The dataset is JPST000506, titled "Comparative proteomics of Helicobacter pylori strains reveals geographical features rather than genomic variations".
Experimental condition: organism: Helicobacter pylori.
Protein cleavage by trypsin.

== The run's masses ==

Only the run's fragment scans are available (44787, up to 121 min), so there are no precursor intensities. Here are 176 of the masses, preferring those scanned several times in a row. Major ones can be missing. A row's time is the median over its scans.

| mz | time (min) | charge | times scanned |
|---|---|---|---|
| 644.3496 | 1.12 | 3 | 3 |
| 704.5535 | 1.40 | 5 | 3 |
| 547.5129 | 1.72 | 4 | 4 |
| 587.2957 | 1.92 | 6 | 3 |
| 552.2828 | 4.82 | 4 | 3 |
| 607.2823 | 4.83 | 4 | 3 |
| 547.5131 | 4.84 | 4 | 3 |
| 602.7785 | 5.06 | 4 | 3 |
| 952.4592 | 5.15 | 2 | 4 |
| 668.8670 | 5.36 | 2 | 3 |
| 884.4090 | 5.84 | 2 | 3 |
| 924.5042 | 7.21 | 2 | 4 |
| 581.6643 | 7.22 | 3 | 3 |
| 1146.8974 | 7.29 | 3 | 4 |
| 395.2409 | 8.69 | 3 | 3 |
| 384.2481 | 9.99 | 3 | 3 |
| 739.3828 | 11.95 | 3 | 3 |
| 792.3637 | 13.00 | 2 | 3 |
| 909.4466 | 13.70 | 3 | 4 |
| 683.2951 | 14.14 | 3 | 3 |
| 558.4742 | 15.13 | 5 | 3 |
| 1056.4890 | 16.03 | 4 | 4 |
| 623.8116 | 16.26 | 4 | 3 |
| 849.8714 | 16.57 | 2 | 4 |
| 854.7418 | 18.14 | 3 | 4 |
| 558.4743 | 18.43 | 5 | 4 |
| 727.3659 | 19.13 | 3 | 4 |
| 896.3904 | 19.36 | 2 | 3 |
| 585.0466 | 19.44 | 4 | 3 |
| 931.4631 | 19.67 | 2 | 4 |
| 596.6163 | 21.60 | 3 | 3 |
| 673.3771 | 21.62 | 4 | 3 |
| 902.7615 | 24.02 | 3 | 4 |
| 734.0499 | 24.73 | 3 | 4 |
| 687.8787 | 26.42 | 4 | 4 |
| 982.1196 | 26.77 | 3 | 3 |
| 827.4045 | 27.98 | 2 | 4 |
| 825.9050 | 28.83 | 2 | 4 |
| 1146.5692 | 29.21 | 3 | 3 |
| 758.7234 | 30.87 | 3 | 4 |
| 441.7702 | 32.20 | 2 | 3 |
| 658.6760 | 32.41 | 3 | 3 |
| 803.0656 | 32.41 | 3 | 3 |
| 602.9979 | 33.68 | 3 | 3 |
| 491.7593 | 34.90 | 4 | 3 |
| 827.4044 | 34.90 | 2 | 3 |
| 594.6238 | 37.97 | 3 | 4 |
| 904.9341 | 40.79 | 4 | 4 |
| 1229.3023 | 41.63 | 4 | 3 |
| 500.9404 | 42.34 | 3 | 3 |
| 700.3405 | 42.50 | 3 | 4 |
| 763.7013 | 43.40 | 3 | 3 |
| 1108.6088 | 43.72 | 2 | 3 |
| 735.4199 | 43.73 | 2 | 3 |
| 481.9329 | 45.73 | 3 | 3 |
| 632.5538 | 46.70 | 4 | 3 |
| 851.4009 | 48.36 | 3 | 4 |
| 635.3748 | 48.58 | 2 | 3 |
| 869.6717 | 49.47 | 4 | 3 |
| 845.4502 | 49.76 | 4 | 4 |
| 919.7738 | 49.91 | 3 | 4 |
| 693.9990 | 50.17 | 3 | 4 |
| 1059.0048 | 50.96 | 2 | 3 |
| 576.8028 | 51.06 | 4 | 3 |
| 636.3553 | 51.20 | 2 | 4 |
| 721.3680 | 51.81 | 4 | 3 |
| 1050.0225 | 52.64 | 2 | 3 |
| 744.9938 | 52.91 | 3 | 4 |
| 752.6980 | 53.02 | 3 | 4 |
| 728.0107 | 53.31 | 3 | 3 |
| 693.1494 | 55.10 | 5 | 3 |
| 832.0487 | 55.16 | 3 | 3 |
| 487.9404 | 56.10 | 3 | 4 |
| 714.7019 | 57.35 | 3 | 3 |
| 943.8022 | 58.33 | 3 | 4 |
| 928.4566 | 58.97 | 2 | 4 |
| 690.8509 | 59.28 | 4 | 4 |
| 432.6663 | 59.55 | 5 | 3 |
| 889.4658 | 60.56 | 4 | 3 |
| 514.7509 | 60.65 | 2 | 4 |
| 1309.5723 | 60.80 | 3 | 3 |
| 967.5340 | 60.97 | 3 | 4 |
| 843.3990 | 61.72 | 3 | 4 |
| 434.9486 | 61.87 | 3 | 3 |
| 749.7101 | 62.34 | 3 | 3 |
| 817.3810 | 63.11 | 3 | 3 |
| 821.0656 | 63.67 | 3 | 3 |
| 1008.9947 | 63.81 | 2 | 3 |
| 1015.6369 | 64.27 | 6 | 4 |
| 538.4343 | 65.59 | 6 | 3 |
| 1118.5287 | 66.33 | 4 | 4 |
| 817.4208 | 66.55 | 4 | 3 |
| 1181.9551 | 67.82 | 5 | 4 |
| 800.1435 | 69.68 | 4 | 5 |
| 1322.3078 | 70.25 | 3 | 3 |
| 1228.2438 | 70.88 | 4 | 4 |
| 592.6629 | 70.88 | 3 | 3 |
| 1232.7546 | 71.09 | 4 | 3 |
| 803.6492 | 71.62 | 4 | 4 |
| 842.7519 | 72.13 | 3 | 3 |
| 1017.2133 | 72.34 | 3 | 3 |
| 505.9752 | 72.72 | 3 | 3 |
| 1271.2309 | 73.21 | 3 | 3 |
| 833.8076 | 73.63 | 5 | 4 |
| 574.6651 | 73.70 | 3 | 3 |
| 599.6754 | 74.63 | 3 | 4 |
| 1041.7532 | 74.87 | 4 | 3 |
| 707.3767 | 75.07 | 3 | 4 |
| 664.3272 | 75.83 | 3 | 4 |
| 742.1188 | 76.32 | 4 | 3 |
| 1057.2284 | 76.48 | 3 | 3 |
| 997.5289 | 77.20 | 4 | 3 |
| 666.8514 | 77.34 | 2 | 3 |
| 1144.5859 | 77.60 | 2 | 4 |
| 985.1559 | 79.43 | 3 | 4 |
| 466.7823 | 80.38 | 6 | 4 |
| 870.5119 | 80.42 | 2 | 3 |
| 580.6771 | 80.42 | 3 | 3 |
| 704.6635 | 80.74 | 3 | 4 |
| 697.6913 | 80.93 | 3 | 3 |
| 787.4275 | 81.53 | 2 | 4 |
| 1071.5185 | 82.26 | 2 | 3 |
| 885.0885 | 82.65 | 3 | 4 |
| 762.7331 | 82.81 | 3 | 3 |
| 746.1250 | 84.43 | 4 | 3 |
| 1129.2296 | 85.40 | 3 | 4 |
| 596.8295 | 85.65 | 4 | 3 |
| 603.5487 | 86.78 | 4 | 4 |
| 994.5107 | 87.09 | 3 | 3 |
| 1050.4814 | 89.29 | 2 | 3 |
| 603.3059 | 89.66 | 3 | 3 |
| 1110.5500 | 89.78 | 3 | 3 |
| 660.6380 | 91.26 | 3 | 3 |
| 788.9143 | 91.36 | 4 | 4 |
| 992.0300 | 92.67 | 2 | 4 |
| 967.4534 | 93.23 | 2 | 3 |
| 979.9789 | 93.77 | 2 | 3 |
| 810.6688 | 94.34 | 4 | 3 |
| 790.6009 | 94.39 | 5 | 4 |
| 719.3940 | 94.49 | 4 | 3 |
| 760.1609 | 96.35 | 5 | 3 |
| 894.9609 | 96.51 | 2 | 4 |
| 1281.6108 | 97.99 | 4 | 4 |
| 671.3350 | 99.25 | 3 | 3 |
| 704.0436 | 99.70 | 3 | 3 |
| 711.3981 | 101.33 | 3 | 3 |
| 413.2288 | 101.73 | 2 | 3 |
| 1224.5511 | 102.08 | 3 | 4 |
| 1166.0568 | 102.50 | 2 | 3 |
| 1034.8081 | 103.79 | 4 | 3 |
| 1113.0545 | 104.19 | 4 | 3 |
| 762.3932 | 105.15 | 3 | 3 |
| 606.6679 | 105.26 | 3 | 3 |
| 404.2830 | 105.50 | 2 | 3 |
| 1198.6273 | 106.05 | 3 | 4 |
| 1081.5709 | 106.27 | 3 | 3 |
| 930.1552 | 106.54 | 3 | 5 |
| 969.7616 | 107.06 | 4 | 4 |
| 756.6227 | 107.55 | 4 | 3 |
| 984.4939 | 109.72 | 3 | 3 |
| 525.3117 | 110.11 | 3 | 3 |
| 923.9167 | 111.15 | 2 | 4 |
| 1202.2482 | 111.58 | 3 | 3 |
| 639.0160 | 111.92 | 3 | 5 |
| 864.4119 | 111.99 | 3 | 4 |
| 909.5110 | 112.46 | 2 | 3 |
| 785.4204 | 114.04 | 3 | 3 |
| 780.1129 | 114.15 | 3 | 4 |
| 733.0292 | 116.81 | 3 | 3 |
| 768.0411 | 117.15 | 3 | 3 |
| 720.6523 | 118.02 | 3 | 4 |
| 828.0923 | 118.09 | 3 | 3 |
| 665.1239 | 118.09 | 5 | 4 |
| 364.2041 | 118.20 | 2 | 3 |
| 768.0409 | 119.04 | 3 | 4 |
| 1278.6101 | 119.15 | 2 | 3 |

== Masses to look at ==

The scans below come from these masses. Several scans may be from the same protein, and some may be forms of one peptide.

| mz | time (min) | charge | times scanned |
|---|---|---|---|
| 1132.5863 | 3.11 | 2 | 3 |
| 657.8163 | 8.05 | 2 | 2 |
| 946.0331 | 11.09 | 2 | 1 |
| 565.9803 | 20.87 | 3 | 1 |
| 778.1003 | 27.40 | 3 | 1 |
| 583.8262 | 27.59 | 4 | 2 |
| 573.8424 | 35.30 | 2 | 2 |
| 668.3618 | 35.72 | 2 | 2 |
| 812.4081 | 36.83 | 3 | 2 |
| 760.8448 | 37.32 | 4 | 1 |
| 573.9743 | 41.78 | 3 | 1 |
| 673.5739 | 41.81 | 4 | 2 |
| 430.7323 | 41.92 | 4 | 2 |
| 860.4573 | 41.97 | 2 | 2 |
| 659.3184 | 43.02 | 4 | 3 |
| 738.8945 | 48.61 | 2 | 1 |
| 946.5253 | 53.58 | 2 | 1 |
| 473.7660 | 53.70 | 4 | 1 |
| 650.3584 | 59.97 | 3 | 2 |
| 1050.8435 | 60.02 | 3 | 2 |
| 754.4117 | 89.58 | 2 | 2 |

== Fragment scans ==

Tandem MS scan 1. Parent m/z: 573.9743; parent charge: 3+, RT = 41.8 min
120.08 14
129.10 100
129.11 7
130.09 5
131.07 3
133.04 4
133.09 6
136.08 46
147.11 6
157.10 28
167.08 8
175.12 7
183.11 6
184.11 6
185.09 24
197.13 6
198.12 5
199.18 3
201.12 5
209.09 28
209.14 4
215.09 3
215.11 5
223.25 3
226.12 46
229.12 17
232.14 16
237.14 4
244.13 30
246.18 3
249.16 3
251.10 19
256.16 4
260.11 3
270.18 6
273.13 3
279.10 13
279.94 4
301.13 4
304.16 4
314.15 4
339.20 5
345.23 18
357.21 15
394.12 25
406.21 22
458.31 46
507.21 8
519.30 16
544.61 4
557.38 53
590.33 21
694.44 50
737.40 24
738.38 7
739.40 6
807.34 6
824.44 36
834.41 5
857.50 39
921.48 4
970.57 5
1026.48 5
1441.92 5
Ion assignments:
175.12,y1 +R
232.14,y2 +G
345.23,y3 +I
458.31,y4 +L
557.38,y5 +V
694.44,y6 +H
857.50,y7 +Y
970.57,y8 +I
244.13,b2 +DK
357.21,b3 +I
1026.48,b8
215.11,y2-NH3
226.12,b2-H2O
339.20,b3-H2O
201.12,int(ID-CO)
209.14,int(HV-CO)
229.12,int(ID)
237.14,int(HV)
251.10,int(DY-CO)
273.13,int(YH-CO)
279.10,int(DY)
301.13,int(YH)
394.12,int(DYD)
507.21,int(IDYD)
129.11,imm R
136.08,imm Y
Leading candidate: DKIDYDIYHVLIGR 99%
From: ParA family protein (F7218_06270, A0A1Q2PBS4)

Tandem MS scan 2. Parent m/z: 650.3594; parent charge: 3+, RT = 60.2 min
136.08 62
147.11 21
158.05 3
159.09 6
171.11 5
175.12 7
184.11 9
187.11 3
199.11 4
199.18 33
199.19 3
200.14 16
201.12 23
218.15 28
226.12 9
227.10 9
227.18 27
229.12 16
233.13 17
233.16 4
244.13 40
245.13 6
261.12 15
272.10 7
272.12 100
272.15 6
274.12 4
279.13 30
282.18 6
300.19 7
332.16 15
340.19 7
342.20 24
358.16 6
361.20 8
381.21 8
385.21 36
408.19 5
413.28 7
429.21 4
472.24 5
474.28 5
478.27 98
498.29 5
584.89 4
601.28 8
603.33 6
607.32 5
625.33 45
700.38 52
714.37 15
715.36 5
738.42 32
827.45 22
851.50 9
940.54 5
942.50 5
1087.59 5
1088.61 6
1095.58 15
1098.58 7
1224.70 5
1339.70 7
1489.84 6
Ion assignments:
147.11,y1 +K
218.15,y2 +A
381.21,y3 +Y
478.27,y4 +P
625.33,y5 +F
738.42,y6 +I
851.50,y7 +I
1095.58,y9 +DE
272.12,b2 +(+57.02)-VD
385.21,b3 +I
498.29,b4 +L
1098.58,b9
200.14,y2-H2O
201.12,y2-NH3
361.20,y6-NH3^2
603.33,y10-H2O^2
244.13,a2
199.18,int(IL-CO)
227.18,int(IL)
229.12,int(DI)
233.13,int(PY-CO)
245.13,int(FP)
261.12,int(PY)
332.16,int(PYA)
342.20,int(DIL)
358.16,int(DEI)
408.19,int(FPY)
472.24,int(LDKD)
136.08,imm Y
Leading candidate: (+57.02)-VDILLDKDEIIFPYAK 70%
From: 2-oxoacid:acceptor oxidoreductase family protein (oorC, A0A0J8K0E3), if the peptide is right

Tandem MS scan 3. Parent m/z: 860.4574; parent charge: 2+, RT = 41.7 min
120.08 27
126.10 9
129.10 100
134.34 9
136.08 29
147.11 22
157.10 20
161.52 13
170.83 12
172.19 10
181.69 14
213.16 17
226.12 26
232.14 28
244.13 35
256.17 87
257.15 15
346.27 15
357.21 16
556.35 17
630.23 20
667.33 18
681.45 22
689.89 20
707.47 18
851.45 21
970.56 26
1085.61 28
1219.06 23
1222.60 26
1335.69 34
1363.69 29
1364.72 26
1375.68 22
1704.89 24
Same neutral mass as scan 1, at another charge and at about the same time. Recurring here: scan 1's b2, b3, y2 and y8.
Ion assignments:
232.14,y2 +GR
970.56,y8
1085.61,y9 +D
1363.69,y11 +DY
244.13,b2 +DK
357.21,b3 +I
1375.68,b11
226.12,b2-H2O
851.45,precursor-H2O^2
136.08,imm Y
Leading candidate: DKIDYDIYHVLIGR 90%
From: ParA family protein (F7218_06270, A0A1Q2PBS4)

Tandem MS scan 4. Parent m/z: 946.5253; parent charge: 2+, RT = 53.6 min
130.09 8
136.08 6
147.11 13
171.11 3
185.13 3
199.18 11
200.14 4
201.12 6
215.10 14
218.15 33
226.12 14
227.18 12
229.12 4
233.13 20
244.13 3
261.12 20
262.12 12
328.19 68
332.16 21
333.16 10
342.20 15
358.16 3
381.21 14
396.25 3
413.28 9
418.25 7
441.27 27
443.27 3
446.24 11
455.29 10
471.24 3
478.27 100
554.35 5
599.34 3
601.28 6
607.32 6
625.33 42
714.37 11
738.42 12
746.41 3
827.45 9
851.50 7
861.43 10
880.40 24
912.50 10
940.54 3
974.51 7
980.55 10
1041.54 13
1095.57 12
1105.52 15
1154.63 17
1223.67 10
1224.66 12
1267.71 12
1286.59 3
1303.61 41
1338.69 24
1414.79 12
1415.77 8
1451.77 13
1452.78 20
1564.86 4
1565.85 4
Ion assignments:
147.11,y1 +K
218.15,y2 +A
381.21,y3 +Y
478.27,y4 +P
625.33,y5 +F
738.42,y6 +I
851.50,y7 +I
980.55,y8 +E
1095.57,y9 +D
1223.67,y10 +K
1338.69,y11 +D
1451.77,y12 +L
1564.86,y13 +L
215.10,b2 +VD
328.19,b3 +I
441.27,b4 +L
554.35,b5 +L
912.50,b8 +DKD
1041.54,b9 +E
1154.63,b10 +I
1267.71,b11 +I
1414.79,b12 +F
130.09,y1-NH3
200.14,y2-H2O
201.12,y2-NH3
413.28,a4
199.18,int(IL-CO)
227.18,int(IL)
229.12,int(DI)
233.13,int(PY-CO)
244.13,int(DK)
261.12,int(PY)
332.16,int(PYA)
342.20,int(DIL)
358.16,int(DEI)
455.29,int(DILL)
471.24,int(DEII)
136.08,imm Y
1224.66,y10 M+1
1415.77,b12 M+1
1452.78,y12 M+1
1565.85,y13 M+1
Leading candidate: VDILLDKDEIIFPYAK 99%
From: 2-oxoacid:acceptor oxidoreductase family protein (oorC, A0A0J8K0E3)

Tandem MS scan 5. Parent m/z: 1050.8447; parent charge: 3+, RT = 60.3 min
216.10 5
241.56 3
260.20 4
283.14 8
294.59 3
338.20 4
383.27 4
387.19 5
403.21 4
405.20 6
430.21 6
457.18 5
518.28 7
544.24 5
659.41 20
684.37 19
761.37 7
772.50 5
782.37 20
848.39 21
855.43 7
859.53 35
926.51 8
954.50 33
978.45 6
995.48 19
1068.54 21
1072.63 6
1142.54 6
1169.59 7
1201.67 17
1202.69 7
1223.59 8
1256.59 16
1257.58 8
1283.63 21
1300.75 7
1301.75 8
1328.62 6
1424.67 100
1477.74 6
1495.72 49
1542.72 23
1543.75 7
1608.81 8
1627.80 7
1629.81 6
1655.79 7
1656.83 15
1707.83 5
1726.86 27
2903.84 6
Ion assignments:
405.20,y3 +EEK
518.28,y4 +L
761.37,y6 +NE
848.39,y7 +S
995.48,y8 +F
1142.54,y9 +F
1256.59,y10 +N
1424.67,y12 +PA
1495.72,y13 +A
1608.81,y14 +I
383.27,b3 +RLL
684.37,b6 +EGD
855.43,b8 +NG
954.50,b9 +V
1068.54,b10 +N
1169.59,b11 +T
1283.63,b13 +GG
1542.72,b16 +MGA
1655.79,b17 +I
1726.86,b18 +A
387.19,y3-H2O
978.45,y8-NH3
1477.74,y13-H2O
926.51,a9
216.10,int(NT)
283.14,int(PAN)
430.21,int(PANF)
1257.58,y10 M+1
Leading candidate: RLLEGDNGVNTGGMGAIAPANFFSNELEEK 99%
From: Phosphoribosylamine--glycine ligase (purD, Q9ZK07)

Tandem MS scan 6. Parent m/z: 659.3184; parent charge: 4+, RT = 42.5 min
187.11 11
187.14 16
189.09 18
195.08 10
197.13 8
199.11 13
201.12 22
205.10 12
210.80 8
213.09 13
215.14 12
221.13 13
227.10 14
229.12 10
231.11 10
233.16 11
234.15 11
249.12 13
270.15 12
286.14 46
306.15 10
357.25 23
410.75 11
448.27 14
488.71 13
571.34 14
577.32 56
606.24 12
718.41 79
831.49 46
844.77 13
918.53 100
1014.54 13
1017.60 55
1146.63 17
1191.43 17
Ion assignments:
234.15,y2 +SK
448.27,y4 +LT
577.32,y5 +E
Leading candidate: AGFTSVMIDASHHAFEENLELTSK 60%
From: Fructose-bisphosphate aldolase (fba, P56109), if the peptide is right

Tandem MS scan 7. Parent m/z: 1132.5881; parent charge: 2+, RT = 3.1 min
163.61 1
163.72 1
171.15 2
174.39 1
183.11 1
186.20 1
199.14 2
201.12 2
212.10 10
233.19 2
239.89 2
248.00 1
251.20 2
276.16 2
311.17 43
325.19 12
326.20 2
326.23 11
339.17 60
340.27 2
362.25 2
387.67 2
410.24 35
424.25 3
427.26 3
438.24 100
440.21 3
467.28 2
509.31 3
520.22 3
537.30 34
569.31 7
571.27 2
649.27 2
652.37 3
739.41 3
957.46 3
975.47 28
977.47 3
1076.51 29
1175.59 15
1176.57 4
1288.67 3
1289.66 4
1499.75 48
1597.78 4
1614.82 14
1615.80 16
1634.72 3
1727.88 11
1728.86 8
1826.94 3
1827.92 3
Ion assignments:
276.16,y2 +EK
520.22,y4 +DE
649.27,y5 +E
975.47,y8 +PTK
1076.51,y9 +T
1175.59,y10 +V
1288.67,y11 +L
1499.75,y13 +PN
1614.82,y14 +D
1727.88,y15 +I
1826.94,y16 +V
339.17,b4
438.24,b5 +V
537.30,b6 +V
957.46,y8-H2O
1597.78,y14-NH3
311.17,a4
410.24,a5
509.31,a6
171.15,int(VV-CO)
183.11,int(VT-H2O)
199.14,int(VV)
201.12,int(VT)
212.10,int(PN)
325.19,int(PNL)
424.25,int(PNLV)
427.26,int(VVID)
440.21,int(IDPN)
571.27,int(PTKED)
326.20,int(PNL) M+1
1176.57,y10 M+1
1289.66,y11 M+1
1615.80,y14 M+1
1728.86,y15 M+1
1827.92,y16 M+1
Leading candidate: (-17.03)-QGGIVVIDPNLVTPTKEDEEK 99%
From: 2-oxoacid:acceptor oxidoreductase family protein (oorC, A0A0J8K0E3)

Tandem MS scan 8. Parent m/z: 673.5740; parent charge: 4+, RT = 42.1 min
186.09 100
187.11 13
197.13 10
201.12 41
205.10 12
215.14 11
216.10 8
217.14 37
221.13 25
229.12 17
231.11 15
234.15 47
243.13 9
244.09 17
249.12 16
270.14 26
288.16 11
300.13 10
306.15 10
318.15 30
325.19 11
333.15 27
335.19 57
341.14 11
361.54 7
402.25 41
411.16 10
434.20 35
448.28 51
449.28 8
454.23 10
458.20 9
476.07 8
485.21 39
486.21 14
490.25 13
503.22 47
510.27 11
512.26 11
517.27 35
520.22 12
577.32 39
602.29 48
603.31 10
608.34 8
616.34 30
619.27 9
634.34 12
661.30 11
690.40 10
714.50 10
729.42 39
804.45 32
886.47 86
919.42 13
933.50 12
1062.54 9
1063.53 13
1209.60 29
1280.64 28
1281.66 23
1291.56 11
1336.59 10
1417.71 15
Ion assignments:
234.15,y2 +SK
335.19,y3 +T
448.28,y4 +L
577.32,y5 +E
690.40,y6 +L
804.45,y7 +N
933.50,y8 +E
1062.54,y9 +E
1209.60,y10 +F
1280.64,y11 +A
1417.71,y12 +H
186.09,b2 +(+57.02)-AG
333.15,b3 +F
434.20,b4 +T
503.22,b5-H2O
602.29,b6-H2O
187.11,int(SV)
197.13,int(LT-H2O)
201.12,int(ID-CO)
205.10,int(GF)
215.14,int(LT)
216.10,int(EN-CO)
221.13,int(FT-CO)
229.12,int(ID)
231.11,int(VM)
243.13,int(LE)
244.09,int(EN)
249.12,int(FT)
270.14,int(TSV-H2O)
288.16,int(TSV)
300.13,int(SVM-H2O)
306.15,int(GFT)
318.15,int(SVM)
411.16,int(DASH)
485.21,int(HAFE)
449.28,y4 M+1
603.31,b6-H2O M+1
1281.66,y11 M+1
Leading candidate: (+57.02)-AGFTSVMIDASHHAFEENLELTSK 75%
From: Fructose-bisphosphate aldolase (fba, P56109), if the peptide is right

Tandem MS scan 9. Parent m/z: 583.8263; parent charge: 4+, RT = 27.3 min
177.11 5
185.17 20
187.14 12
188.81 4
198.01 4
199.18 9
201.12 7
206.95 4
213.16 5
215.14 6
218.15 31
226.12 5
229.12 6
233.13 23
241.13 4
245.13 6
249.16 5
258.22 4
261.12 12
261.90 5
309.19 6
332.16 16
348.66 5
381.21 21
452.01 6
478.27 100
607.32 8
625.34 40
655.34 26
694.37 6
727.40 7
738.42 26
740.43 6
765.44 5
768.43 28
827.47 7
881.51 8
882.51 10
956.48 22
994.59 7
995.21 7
Relative to scan 4, this peptide measures about 440.24 Da heavier. Shared peaks include that scan's y2, y3, y4, y5 and y6. Moved by the same mass: scan 4's b2 to 655.34 (b7 here), b3 to 768.43 (b8 here), b4 to 881.51 (b9 here), b5 to 994.59 (b10 here).
Ion assignments:
218.15,y2 +AK
381.21,y3 +Y
478.27,y4 +P
625.34,y5 +F
738.42,y6 +I
655.34,b7
768.43,b8 +I
881.51,b9 +L
994.59,b10 +L
201.12,y2-NH3
740.43,a8
229.12,int(DI)
233.13,int(PY-CO)
245.13,int(FP)
261.12,int(PY)
332.16,int(PYA)
Leading candidate: GGPTKVDILLDKDEIIFPYAK 90%
From: 2-oxoacid:acceptor oxidoreductase family protein (oorC, A0A0J8K0E3)

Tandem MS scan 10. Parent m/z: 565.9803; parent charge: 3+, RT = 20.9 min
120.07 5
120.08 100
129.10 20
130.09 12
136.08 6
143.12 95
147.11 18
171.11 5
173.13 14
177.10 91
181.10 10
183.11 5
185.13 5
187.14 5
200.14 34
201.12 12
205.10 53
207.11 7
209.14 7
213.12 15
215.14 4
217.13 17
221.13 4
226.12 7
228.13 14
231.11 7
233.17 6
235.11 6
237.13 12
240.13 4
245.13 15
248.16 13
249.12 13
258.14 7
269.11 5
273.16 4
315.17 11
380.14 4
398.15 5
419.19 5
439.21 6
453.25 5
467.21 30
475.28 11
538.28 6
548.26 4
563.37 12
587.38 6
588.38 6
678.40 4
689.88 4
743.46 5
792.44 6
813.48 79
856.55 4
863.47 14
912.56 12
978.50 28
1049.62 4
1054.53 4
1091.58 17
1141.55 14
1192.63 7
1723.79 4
Ion assignments:
147.11,y1 +K
248.16,y2 +T
475.28,y4 +NL
588.38,y5 +L
813.48,y7 +PQ
912.56,y8 +V
1049.62,y9 +H
689.88,y12^2 +PTM
205.10,b2 +GF
129.10,y1-H2O
130.09,y1-NH3
177.10,a2
187.14,int(LT-CO)
200.14,int(LN-CO)
209.14,int(HV-CO)
215.14,int(LT)
226.12,int(PQ)
228.13,int(LN)
237.13,int(HV)
269.11,int(MH)
453.25,int(PQLN)
467.21,int(PTMH)
120.08,imm F
Leading candidate: GFLPTMHVPQLNLTK 99%
From: ParA family protein (F7218_06270, A0A1Q2PBS4)

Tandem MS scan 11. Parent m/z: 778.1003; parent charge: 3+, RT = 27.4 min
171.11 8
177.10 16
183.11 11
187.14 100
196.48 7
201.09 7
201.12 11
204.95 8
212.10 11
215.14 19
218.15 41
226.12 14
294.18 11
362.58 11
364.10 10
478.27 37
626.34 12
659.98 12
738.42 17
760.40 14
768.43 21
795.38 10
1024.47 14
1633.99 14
The same neutral mass as scan 9, at another charge and at about the same time. Recurring here: scan 9's b8, y2, y4 and y6.
Ion assignments:
218.15,y2 +AK
478.27,y4 +PY
738.42,y6 +IF
212.10,b3 +GGP
768.43,b8
201.12,y2-NH3
Leading candidate: GGPTKVDILLDKDEIIFPYAK 90%
From: 2-oxoacid:acceptor oxidoreductase family protein (oorC, A0A0J8K0E3)

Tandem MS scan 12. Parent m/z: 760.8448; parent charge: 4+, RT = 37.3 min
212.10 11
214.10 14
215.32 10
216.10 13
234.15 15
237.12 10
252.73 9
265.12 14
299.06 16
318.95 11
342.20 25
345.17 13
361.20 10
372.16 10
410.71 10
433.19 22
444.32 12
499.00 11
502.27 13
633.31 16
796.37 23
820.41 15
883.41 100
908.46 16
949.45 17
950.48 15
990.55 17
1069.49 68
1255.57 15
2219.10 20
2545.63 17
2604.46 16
Ion assignments: no ion series assigned
Leading candidate: no peptide assigned

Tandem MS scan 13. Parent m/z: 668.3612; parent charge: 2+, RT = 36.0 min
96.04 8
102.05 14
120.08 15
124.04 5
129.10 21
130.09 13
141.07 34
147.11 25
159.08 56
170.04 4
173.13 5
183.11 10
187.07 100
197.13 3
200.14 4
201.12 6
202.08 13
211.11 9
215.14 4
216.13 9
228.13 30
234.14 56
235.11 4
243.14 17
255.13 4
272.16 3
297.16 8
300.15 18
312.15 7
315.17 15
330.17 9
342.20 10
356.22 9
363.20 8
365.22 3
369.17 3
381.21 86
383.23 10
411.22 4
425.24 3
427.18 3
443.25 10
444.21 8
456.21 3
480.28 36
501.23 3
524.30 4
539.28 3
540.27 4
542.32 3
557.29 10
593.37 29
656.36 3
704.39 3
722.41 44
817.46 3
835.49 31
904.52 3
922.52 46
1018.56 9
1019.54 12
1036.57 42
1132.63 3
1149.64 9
Ion assignments:
147.11,y1 +K
234.14,y2 +S
381.21,y3 +F
480.28,y4 +V
593.37,y5 +L
722.41,y6 +E
835.49,y7 +L
922.52,y8 +S
1036.57,y9 +N
187.07,b2 +GE
300.15,b3 +L
501.23,b5 +NS
129.10,y1-H2O
130.09,y1-NH3
216.13,y2-H2O
363.20,y3-H2O
704.39,y6-H2O
904.52,y8-H2O
1018.56,y9-H2O
1019.54,y9-NH3
1132.63,y10-NH3
159.08,a2
272.16,a3
173.13,int(SL-CO)
183.11,int(SL-H2O)
200.14,int(LN-CO)
201.12,int(SL)
202.08,int(NS)
215.14,int(EL-CO)
228.13,int(LN)
235.11,int(FS)
243.14,int(EL)
297.16,int(LNS-H2O)
312.15,int(SLE-H2O)
315.17,int(LNS)
330.17,int(SLE)
342.20,int(ELV)
356.22,int(LEL)
443.25,int(SLEL)
444.21,int(ELNS)
102.05,imm E
120.08,imm F
Leading candidate: GELNSLELVFSK 99%
From: a variant or close relative of Phosphoribosylamine--glycine ligase (purD, Q9ZK07)

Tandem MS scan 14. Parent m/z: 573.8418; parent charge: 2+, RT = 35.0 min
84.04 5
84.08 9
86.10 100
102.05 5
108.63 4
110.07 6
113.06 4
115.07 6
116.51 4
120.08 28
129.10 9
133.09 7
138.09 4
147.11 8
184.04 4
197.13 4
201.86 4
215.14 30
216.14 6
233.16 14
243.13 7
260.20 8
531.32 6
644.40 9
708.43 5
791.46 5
Ion assignments:
147.11,y1 +K
260.20,y2 +L
531.32,y5 +AAE
644.40,y6 +L
791.46,y7 +F
243.13,b2 +EI
129.10,y1-H2O
102.05,a1
215.14,a2
84.04,imm E-H2O
84.08,imm K-NH3
86.10,imm L/I
120.08,imm F
216.14,a2 M+1
Leading candidate: EIIFLAAELK 95%
From: peptide chain release factor N(5)-glutamine methyltransferase (B0X41_06840, A0AB36KAM3)

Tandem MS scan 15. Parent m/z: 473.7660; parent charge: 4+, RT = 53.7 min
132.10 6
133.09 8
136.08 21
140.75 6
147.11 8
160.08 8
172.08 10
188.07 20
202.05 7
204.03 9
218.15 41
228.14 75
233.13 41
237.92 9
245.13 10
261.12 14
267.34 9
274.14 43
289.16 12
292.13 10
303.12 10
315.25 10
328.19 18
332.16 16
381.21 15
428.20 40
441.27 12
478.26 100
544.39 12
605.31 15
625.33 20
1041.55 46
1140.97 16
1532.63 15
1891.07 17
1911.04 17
The same neutral mass as scan 4, at another charge and at about the same time. Recurring here: scan 4's b3, b4, b9, y1, y2, y3, y4 and y5.
Ion assignments:
147.11,y1 +K
218.15,y2 +A
381.21,y3 +Y
478.26,y4 +P
625.33,y5 +F
328.19,b3 +VDI
441.27,b4 +L
1041.55,b9
332.16,int(PYA)
136.08,imm Y
Leading candidate: VDILLDKDEIIFPYAK 99%
From: 2-oxoacid:acceptor oxidoreductase family protein (oorC, A0A0J8K0E3)

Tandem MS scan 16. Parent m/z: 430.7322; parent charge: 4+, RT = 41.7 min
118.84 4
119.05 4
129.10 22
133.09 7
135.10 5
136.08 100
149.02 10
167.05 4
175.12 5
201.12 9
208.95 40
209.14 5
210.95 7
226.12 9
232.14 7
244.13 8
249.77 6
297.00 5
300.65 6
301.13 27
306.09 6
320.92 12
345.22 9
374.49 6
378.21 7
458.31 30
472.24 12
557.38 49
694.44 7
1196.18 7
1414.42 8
The same neutral mass as scan 1, at another charge and at about the same time. The peaks in common include that scan's b2, y1, y2, y3, y4, y5 and y6.
Ion assignments:
175.12,y1 +R
232.14,y2 +G
345.22,y3 +I
458.31,y4 +L
557.38,y5 +V
694.44,y6 +H
244.13,b2 +DK
472.24,b4 +ID
226.12,b2-H2O
301.13,int(YH)
136.08,imm Y
Leading candidate: DKIDYDIYHVLIGR 99%
From: ParA family protein (F7218_06270, A0A1Q2PBS4)

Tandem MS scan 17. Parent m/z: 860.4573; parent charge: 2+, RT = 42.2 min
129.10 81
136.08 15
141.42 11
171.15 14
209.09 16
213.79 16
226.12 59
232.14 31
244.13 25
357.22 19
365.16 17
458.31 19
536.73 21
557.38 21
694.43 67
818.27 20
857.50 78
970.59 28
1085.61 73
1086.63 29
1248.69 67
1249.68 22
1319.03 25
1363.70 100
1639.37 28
Same precursor as scan 3. Shared peaks include that scan's b2, b3, y2, y9 and y11.
Ion assignments:
232.14,y2 +GR
458.31,y4 +LI
557.38,y5 +V
694.43,y6 +H
857.50,y7 +Y
970.59,y8 +I
1085.61,y9 +D
1363.70,y11 +DY
244.13,b2 +DK
357.22,b3 +I
226.12,b2-H2O
136.08,imm Y
1086.63,y9 M+1
Leading candidate: DKIDYDIYHVLIGR 99%
From: ParA family protein (F7218_06270, A0A1Q2PBS4)

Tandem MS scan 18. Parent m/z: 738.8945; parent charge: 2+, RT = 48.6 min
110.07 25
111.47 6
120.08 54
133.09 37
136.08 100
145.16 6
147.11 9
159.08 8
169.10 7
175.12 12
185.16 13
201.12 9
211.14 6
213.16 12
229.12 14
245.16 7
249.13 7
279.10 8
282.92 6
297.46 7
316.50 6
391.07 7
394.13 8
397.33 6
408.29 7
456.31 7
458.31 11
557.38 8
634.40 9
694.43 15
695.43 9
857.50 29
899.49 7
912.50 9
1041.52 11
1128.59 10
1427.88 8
Relative to scan 16, the neutral mass is about 243.13 Da lighter. The peaks in common include that scan's y1, y4, y5 and y6. Moved by the same mass: that scan's b4 to 229.12 (b2 here).
Ion assignments:
175.12,y1 +R
458.31,y4 +LIG
557.38,y5 +V
694.43,y6 +H
857.50,y7 +Y
229.12,b2 +ID
201.12,a2
185.16,int(VL-CO)
213.16,int(VL)
279.10,int(DY)
394.13,int(DYD)
110.07,imm H
136.08,imm Y
695.43,y6 M+1
Leading candidate: IDYDIYHVLIGR 99%
From: ParA family protein (F7218_06270, A0A1Q2PBS4)

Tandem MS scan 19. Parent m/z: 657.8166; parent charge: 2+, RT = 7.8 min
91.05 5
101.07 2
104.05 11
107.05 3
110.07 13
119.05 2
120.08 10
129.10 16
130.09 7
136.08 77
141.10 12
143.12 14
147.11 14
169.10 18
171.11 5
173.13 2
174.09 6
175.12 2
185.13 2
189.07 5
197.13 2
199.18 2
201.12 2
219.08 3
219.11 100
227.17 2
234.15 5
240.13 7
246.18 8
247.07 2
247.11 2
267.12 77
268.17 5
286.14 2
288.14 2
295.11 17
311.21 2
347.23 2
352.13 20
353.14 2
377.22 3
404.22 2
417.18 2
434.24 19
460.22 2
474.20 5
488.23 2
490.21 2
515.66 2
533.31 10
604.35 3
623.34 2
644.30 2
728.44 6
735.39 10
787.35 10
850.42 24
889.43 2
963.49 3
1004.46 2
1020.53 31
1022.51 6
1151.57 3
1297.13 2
Ion assignments:
147.11,y1 +K
246.18,y2 +V
377.22,y3 +M
434.24,y4 +G
533.31,y5 +V
604.35,y6 +A
735.39,y7 +M
850.42,y8 +D
963.49,y9 +I
1020.53,y10 +G
1151.57,y11 +M
295.11,b2 +YM
352.13,b3 +G
129.10,y1-H2O
130.09,y1-NH3
267.12,a2
143.12,int(GI-CO)
171.11,int(GI)
189.07,int(MG)
219.08,int(DM-CO)
247.07,int(DM)
286.14,int(GID)
288.14,int(VGM)
417.18,int(MGID)
104.05,imm M
136.08,imm Y
353.14,b3 M+1
Leading candidate: YMGIDMAVGMVK 99%
From: Fructose-bisphosphate aldolase (fba, P56109)

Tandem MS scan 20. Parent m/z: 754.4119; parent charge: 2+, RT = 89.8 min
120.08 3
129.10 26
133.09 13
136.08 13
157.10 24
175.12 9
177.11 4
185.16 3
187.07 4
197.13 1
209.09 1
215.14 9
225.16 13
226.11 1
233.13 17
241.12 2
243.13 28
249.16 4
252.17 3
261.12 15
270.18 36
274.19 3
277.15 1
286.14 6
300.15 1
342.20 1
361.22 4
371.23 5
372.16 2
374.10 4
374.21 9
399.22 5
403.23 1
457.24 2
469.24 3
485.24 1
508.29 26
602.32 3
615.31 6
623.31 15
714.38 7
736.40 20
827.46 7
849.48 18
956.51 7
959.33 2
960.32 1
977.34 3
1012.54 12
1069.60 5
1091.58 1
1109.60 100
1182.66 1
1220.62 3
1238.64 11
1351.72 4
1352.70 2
Ion assignments:
175.12,y1 +R
274.19,y2 +V
361.22,y3 +S
508.29,y4 +F
623.31,y5 +D
736.40,y6 +L
849.48,y7 +L
1012.54,y8 +Y
1109.60,y9 +P
1238.64,y10 +E
1351.72,y11 +L
157.10,b2 +GV
270.18,b3 +L
399.22,b4 +E
1091.58,y9-H2O
1220.62,y10-H2O
252.17,b3-H2O
129.10,a2
371.23,a4
215.14,int(LE-CO)
233.13,int(PY-CO)
243.13,int(LE)
249.16,int(YL-CO)
261.12,int(PY)
277.15,int(YL)
342.20,int(VLE)
374.21,int(PYL)
602.32,int(PYLLD)
120.08,imm F
136.08,imm Y
1352.70,y11 M+1
Leading candidate: GVLEPYLLDFSVR 99%
From: Phosphoribosylamine--glycine ligase (purD, Q9ZK07)

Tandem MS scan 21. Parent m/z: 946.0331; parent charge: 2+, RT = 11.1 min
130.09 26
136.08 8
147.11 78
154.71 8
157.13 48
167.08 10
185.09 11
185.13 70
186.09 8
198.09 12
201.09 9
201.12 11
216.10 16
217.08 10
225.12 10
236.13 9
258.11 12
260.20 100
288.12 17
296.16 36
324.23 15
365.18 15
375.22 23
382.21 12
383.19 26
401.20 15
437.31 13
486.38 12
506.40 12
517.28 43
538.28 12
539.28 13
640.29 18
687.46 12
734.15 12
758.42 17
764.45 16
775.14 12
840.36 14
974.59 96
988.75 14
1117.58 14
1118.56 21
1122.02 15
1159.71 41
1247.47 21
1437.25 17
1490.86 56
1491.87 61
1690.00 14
Ion assignments:
147.11,y1 +K
260.20,y2 +I
375.22,y3 +D
538.28,y4 +Y
764.45,y6 +LL
974.59,y8 +PI
1159.71,y10 +GK
1490.86,y13 +PSF
185.13,b2 +LA
401.20,b4 +ES
130.09,y1-NH3
296.16,b3-H2O
383.19,b4-H2O
157.13,a2
167.08,int(SP-H2O)
185.09,int(SP)
201.09,int(AE)
217.08,int(ES)
288.12,int(AES)
324.23,int(PIL)
437.31,int(PILL)
517.28,int(PSFGK)
136.08,imm Y
1491.87,y13 M+1
Leading candidate: LAESPSFGKPILLYDIK 99%
From: ParA family protein (F7218_06270, A0A1Q2PBS4)

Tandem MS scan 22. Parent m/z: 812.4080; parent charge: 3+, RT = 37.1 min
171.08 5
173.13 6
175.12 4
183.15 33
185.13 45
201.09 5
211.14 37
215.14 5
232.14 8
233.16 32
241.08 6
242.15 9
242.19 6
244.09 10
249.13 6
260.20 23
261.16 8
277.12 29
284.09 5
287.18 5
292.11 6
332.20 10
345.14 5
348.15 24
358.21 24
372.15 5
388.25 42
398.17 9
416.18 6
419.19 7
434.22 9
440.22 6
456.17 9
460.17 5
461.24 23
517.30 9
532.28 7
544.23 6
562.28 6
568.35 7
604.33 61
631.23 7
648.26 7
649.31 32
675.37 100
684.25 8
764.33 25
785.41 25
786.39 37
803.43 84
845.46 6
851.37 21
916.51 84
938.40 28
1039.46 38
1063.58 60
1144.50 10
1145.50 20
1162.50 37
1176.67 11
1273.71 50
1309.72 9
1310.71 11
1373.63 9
Ion assignments:
260.20,y2 +IK
388.25,y4 +GA
517.30,y5 +E
604.33,y6 +S
675.37,y7 +A
803.43,y8 +Q
916.51,y9 +I
1063.58,y10 +F
1176.67,y11 +L
1273.71,y12 +P
185.13,b2 +AI
332.20,b3 +F
461.24,b4 +E
532.28,b5 +A
1162.50,b11
242.19,y2-H2O
785.41,y8-H2O
786.39,y8-NH3
1144.50,b11-H2O
183.15,int(PL-CO)
201.09,int(EA)
211.14,int(PL)
233.16,int(IF-CO)
242.15,int(IQ)
244.09,int(NE)
249.13,int(FE-CO)
261.16,int(IF)
277.12,int(FE)
345.14,int(ASEG)
348.15,int(FEA)
358.21,int(PLF)
372.15,int(EAGN)
416.18,int(QASE)
460.17,int(EENS)
Leading candidate: AIFEAGNEENSPLFIQASEGAIK 99%
From: a variant or close relative of Fructose-bisphosphate aldolase (fba, P56109)

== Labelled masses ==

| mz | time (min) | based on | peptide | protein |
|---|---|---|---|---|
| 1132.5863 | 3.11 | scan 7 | (-17.03)-QGGIVVIDPNLVTPTKEDEEK | oorC |
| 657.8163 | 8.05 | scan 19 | YMGIDMAVGMVK | fba |
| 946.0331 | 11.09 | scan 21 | LAESPSFGKPILLYDIK | ParA family protein (A0A1Q2PBS4) |
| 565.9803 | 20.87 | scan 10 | GFLPTMHVPQLNLTK | ParA family protein (A0A1Q2PBS4) |
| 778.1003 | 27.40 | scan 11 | GGPTKVDILLDKDEIIFPYAK | oorC |
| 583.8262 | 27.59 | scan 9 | GGPTKVDILLDKDEIIFPYAK | oorC |
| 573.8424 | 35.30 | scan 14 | EIIFLAAELK | peptide chain release factor N(5)-glutamine methyltransferase (A0AB36KAM3) |
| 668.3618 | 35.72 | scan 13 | GELNSLELVFSK | a variant or close relative of purD |
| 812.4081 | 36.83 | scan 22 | AIFEAGNEENSPLFIQASEGAIK | a variant or close relative of fba |
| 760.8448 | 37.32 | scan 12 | unknown | - |
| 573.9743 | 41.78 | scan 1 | DKIDYDIYHVLIGR | ParA family protein (A0A1Q2PBS4) |
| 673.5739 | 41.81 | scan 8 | (+57.02)-AGFTSVMIDASHHAFEENLELTSK (uncertain) | fba, if the peptide is right |
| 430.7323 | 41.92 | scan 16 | DKIDYDIYHVLIGR | ParA family protein (A0A1Q2PBS4) |
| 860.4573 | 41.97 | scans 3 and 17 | DKIDYDIYHVLIGR | ParA family protein (A0A1Q2PBS4) |
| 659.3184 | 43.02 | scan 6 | AGFTSVMIDASHHAFEENLELTSK (uncertain) | fba, if the peptide is right |
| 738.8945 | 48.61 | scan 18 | IDYDIYHVLIGR | ParA family protein (A0A1Q2PBS4) |
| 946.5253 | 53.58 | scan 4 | VDILLDKDEIIFPYAK | oorC |
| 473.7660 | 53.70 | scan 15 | VDILLDKDEIIFPYAK | oorC |
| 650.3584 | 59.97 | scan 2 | (+57.02)-VDILLDKDEIIFPYAK (uncertain) | oorC, if the peptide is right |
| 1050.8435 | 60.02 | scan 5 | RLLEGDNGVNTGGMGAIAPANFFSNELEEK | purD |
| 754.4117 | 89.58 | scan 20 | GVLEPYLLDFSVR | purD |

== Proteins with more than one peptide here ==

- Scans 1, 3, 10, 16, 17, 18 and 21: 4 peptides of ParA family protein (F7218_06270, A0A1Q2PBS4). These scans cover residues 55-68, 186-200 and 232-248 of its 265 residues.
- Scans 4, 7, 9, 11 and 15: 3 peptides of 2-oxoacid:acceptor oxidoreductase family protein (oorC, A0A0J8K0E3). These scans cover residues 45-65 and 89-109 of its 184 residues. Scan 2 may belong here too.
- Scans 5, 13 and 20: 3 peptides of Phosphoribosylamine--glycine ligase (purD, Q9ZK07) or of its close relatives.
- Scans 19 and 22: 2 peptides of Fructose-bisphosphate aldolase (fba, P56109) or of its close relatives. Scans 6 and 8 may belong here too.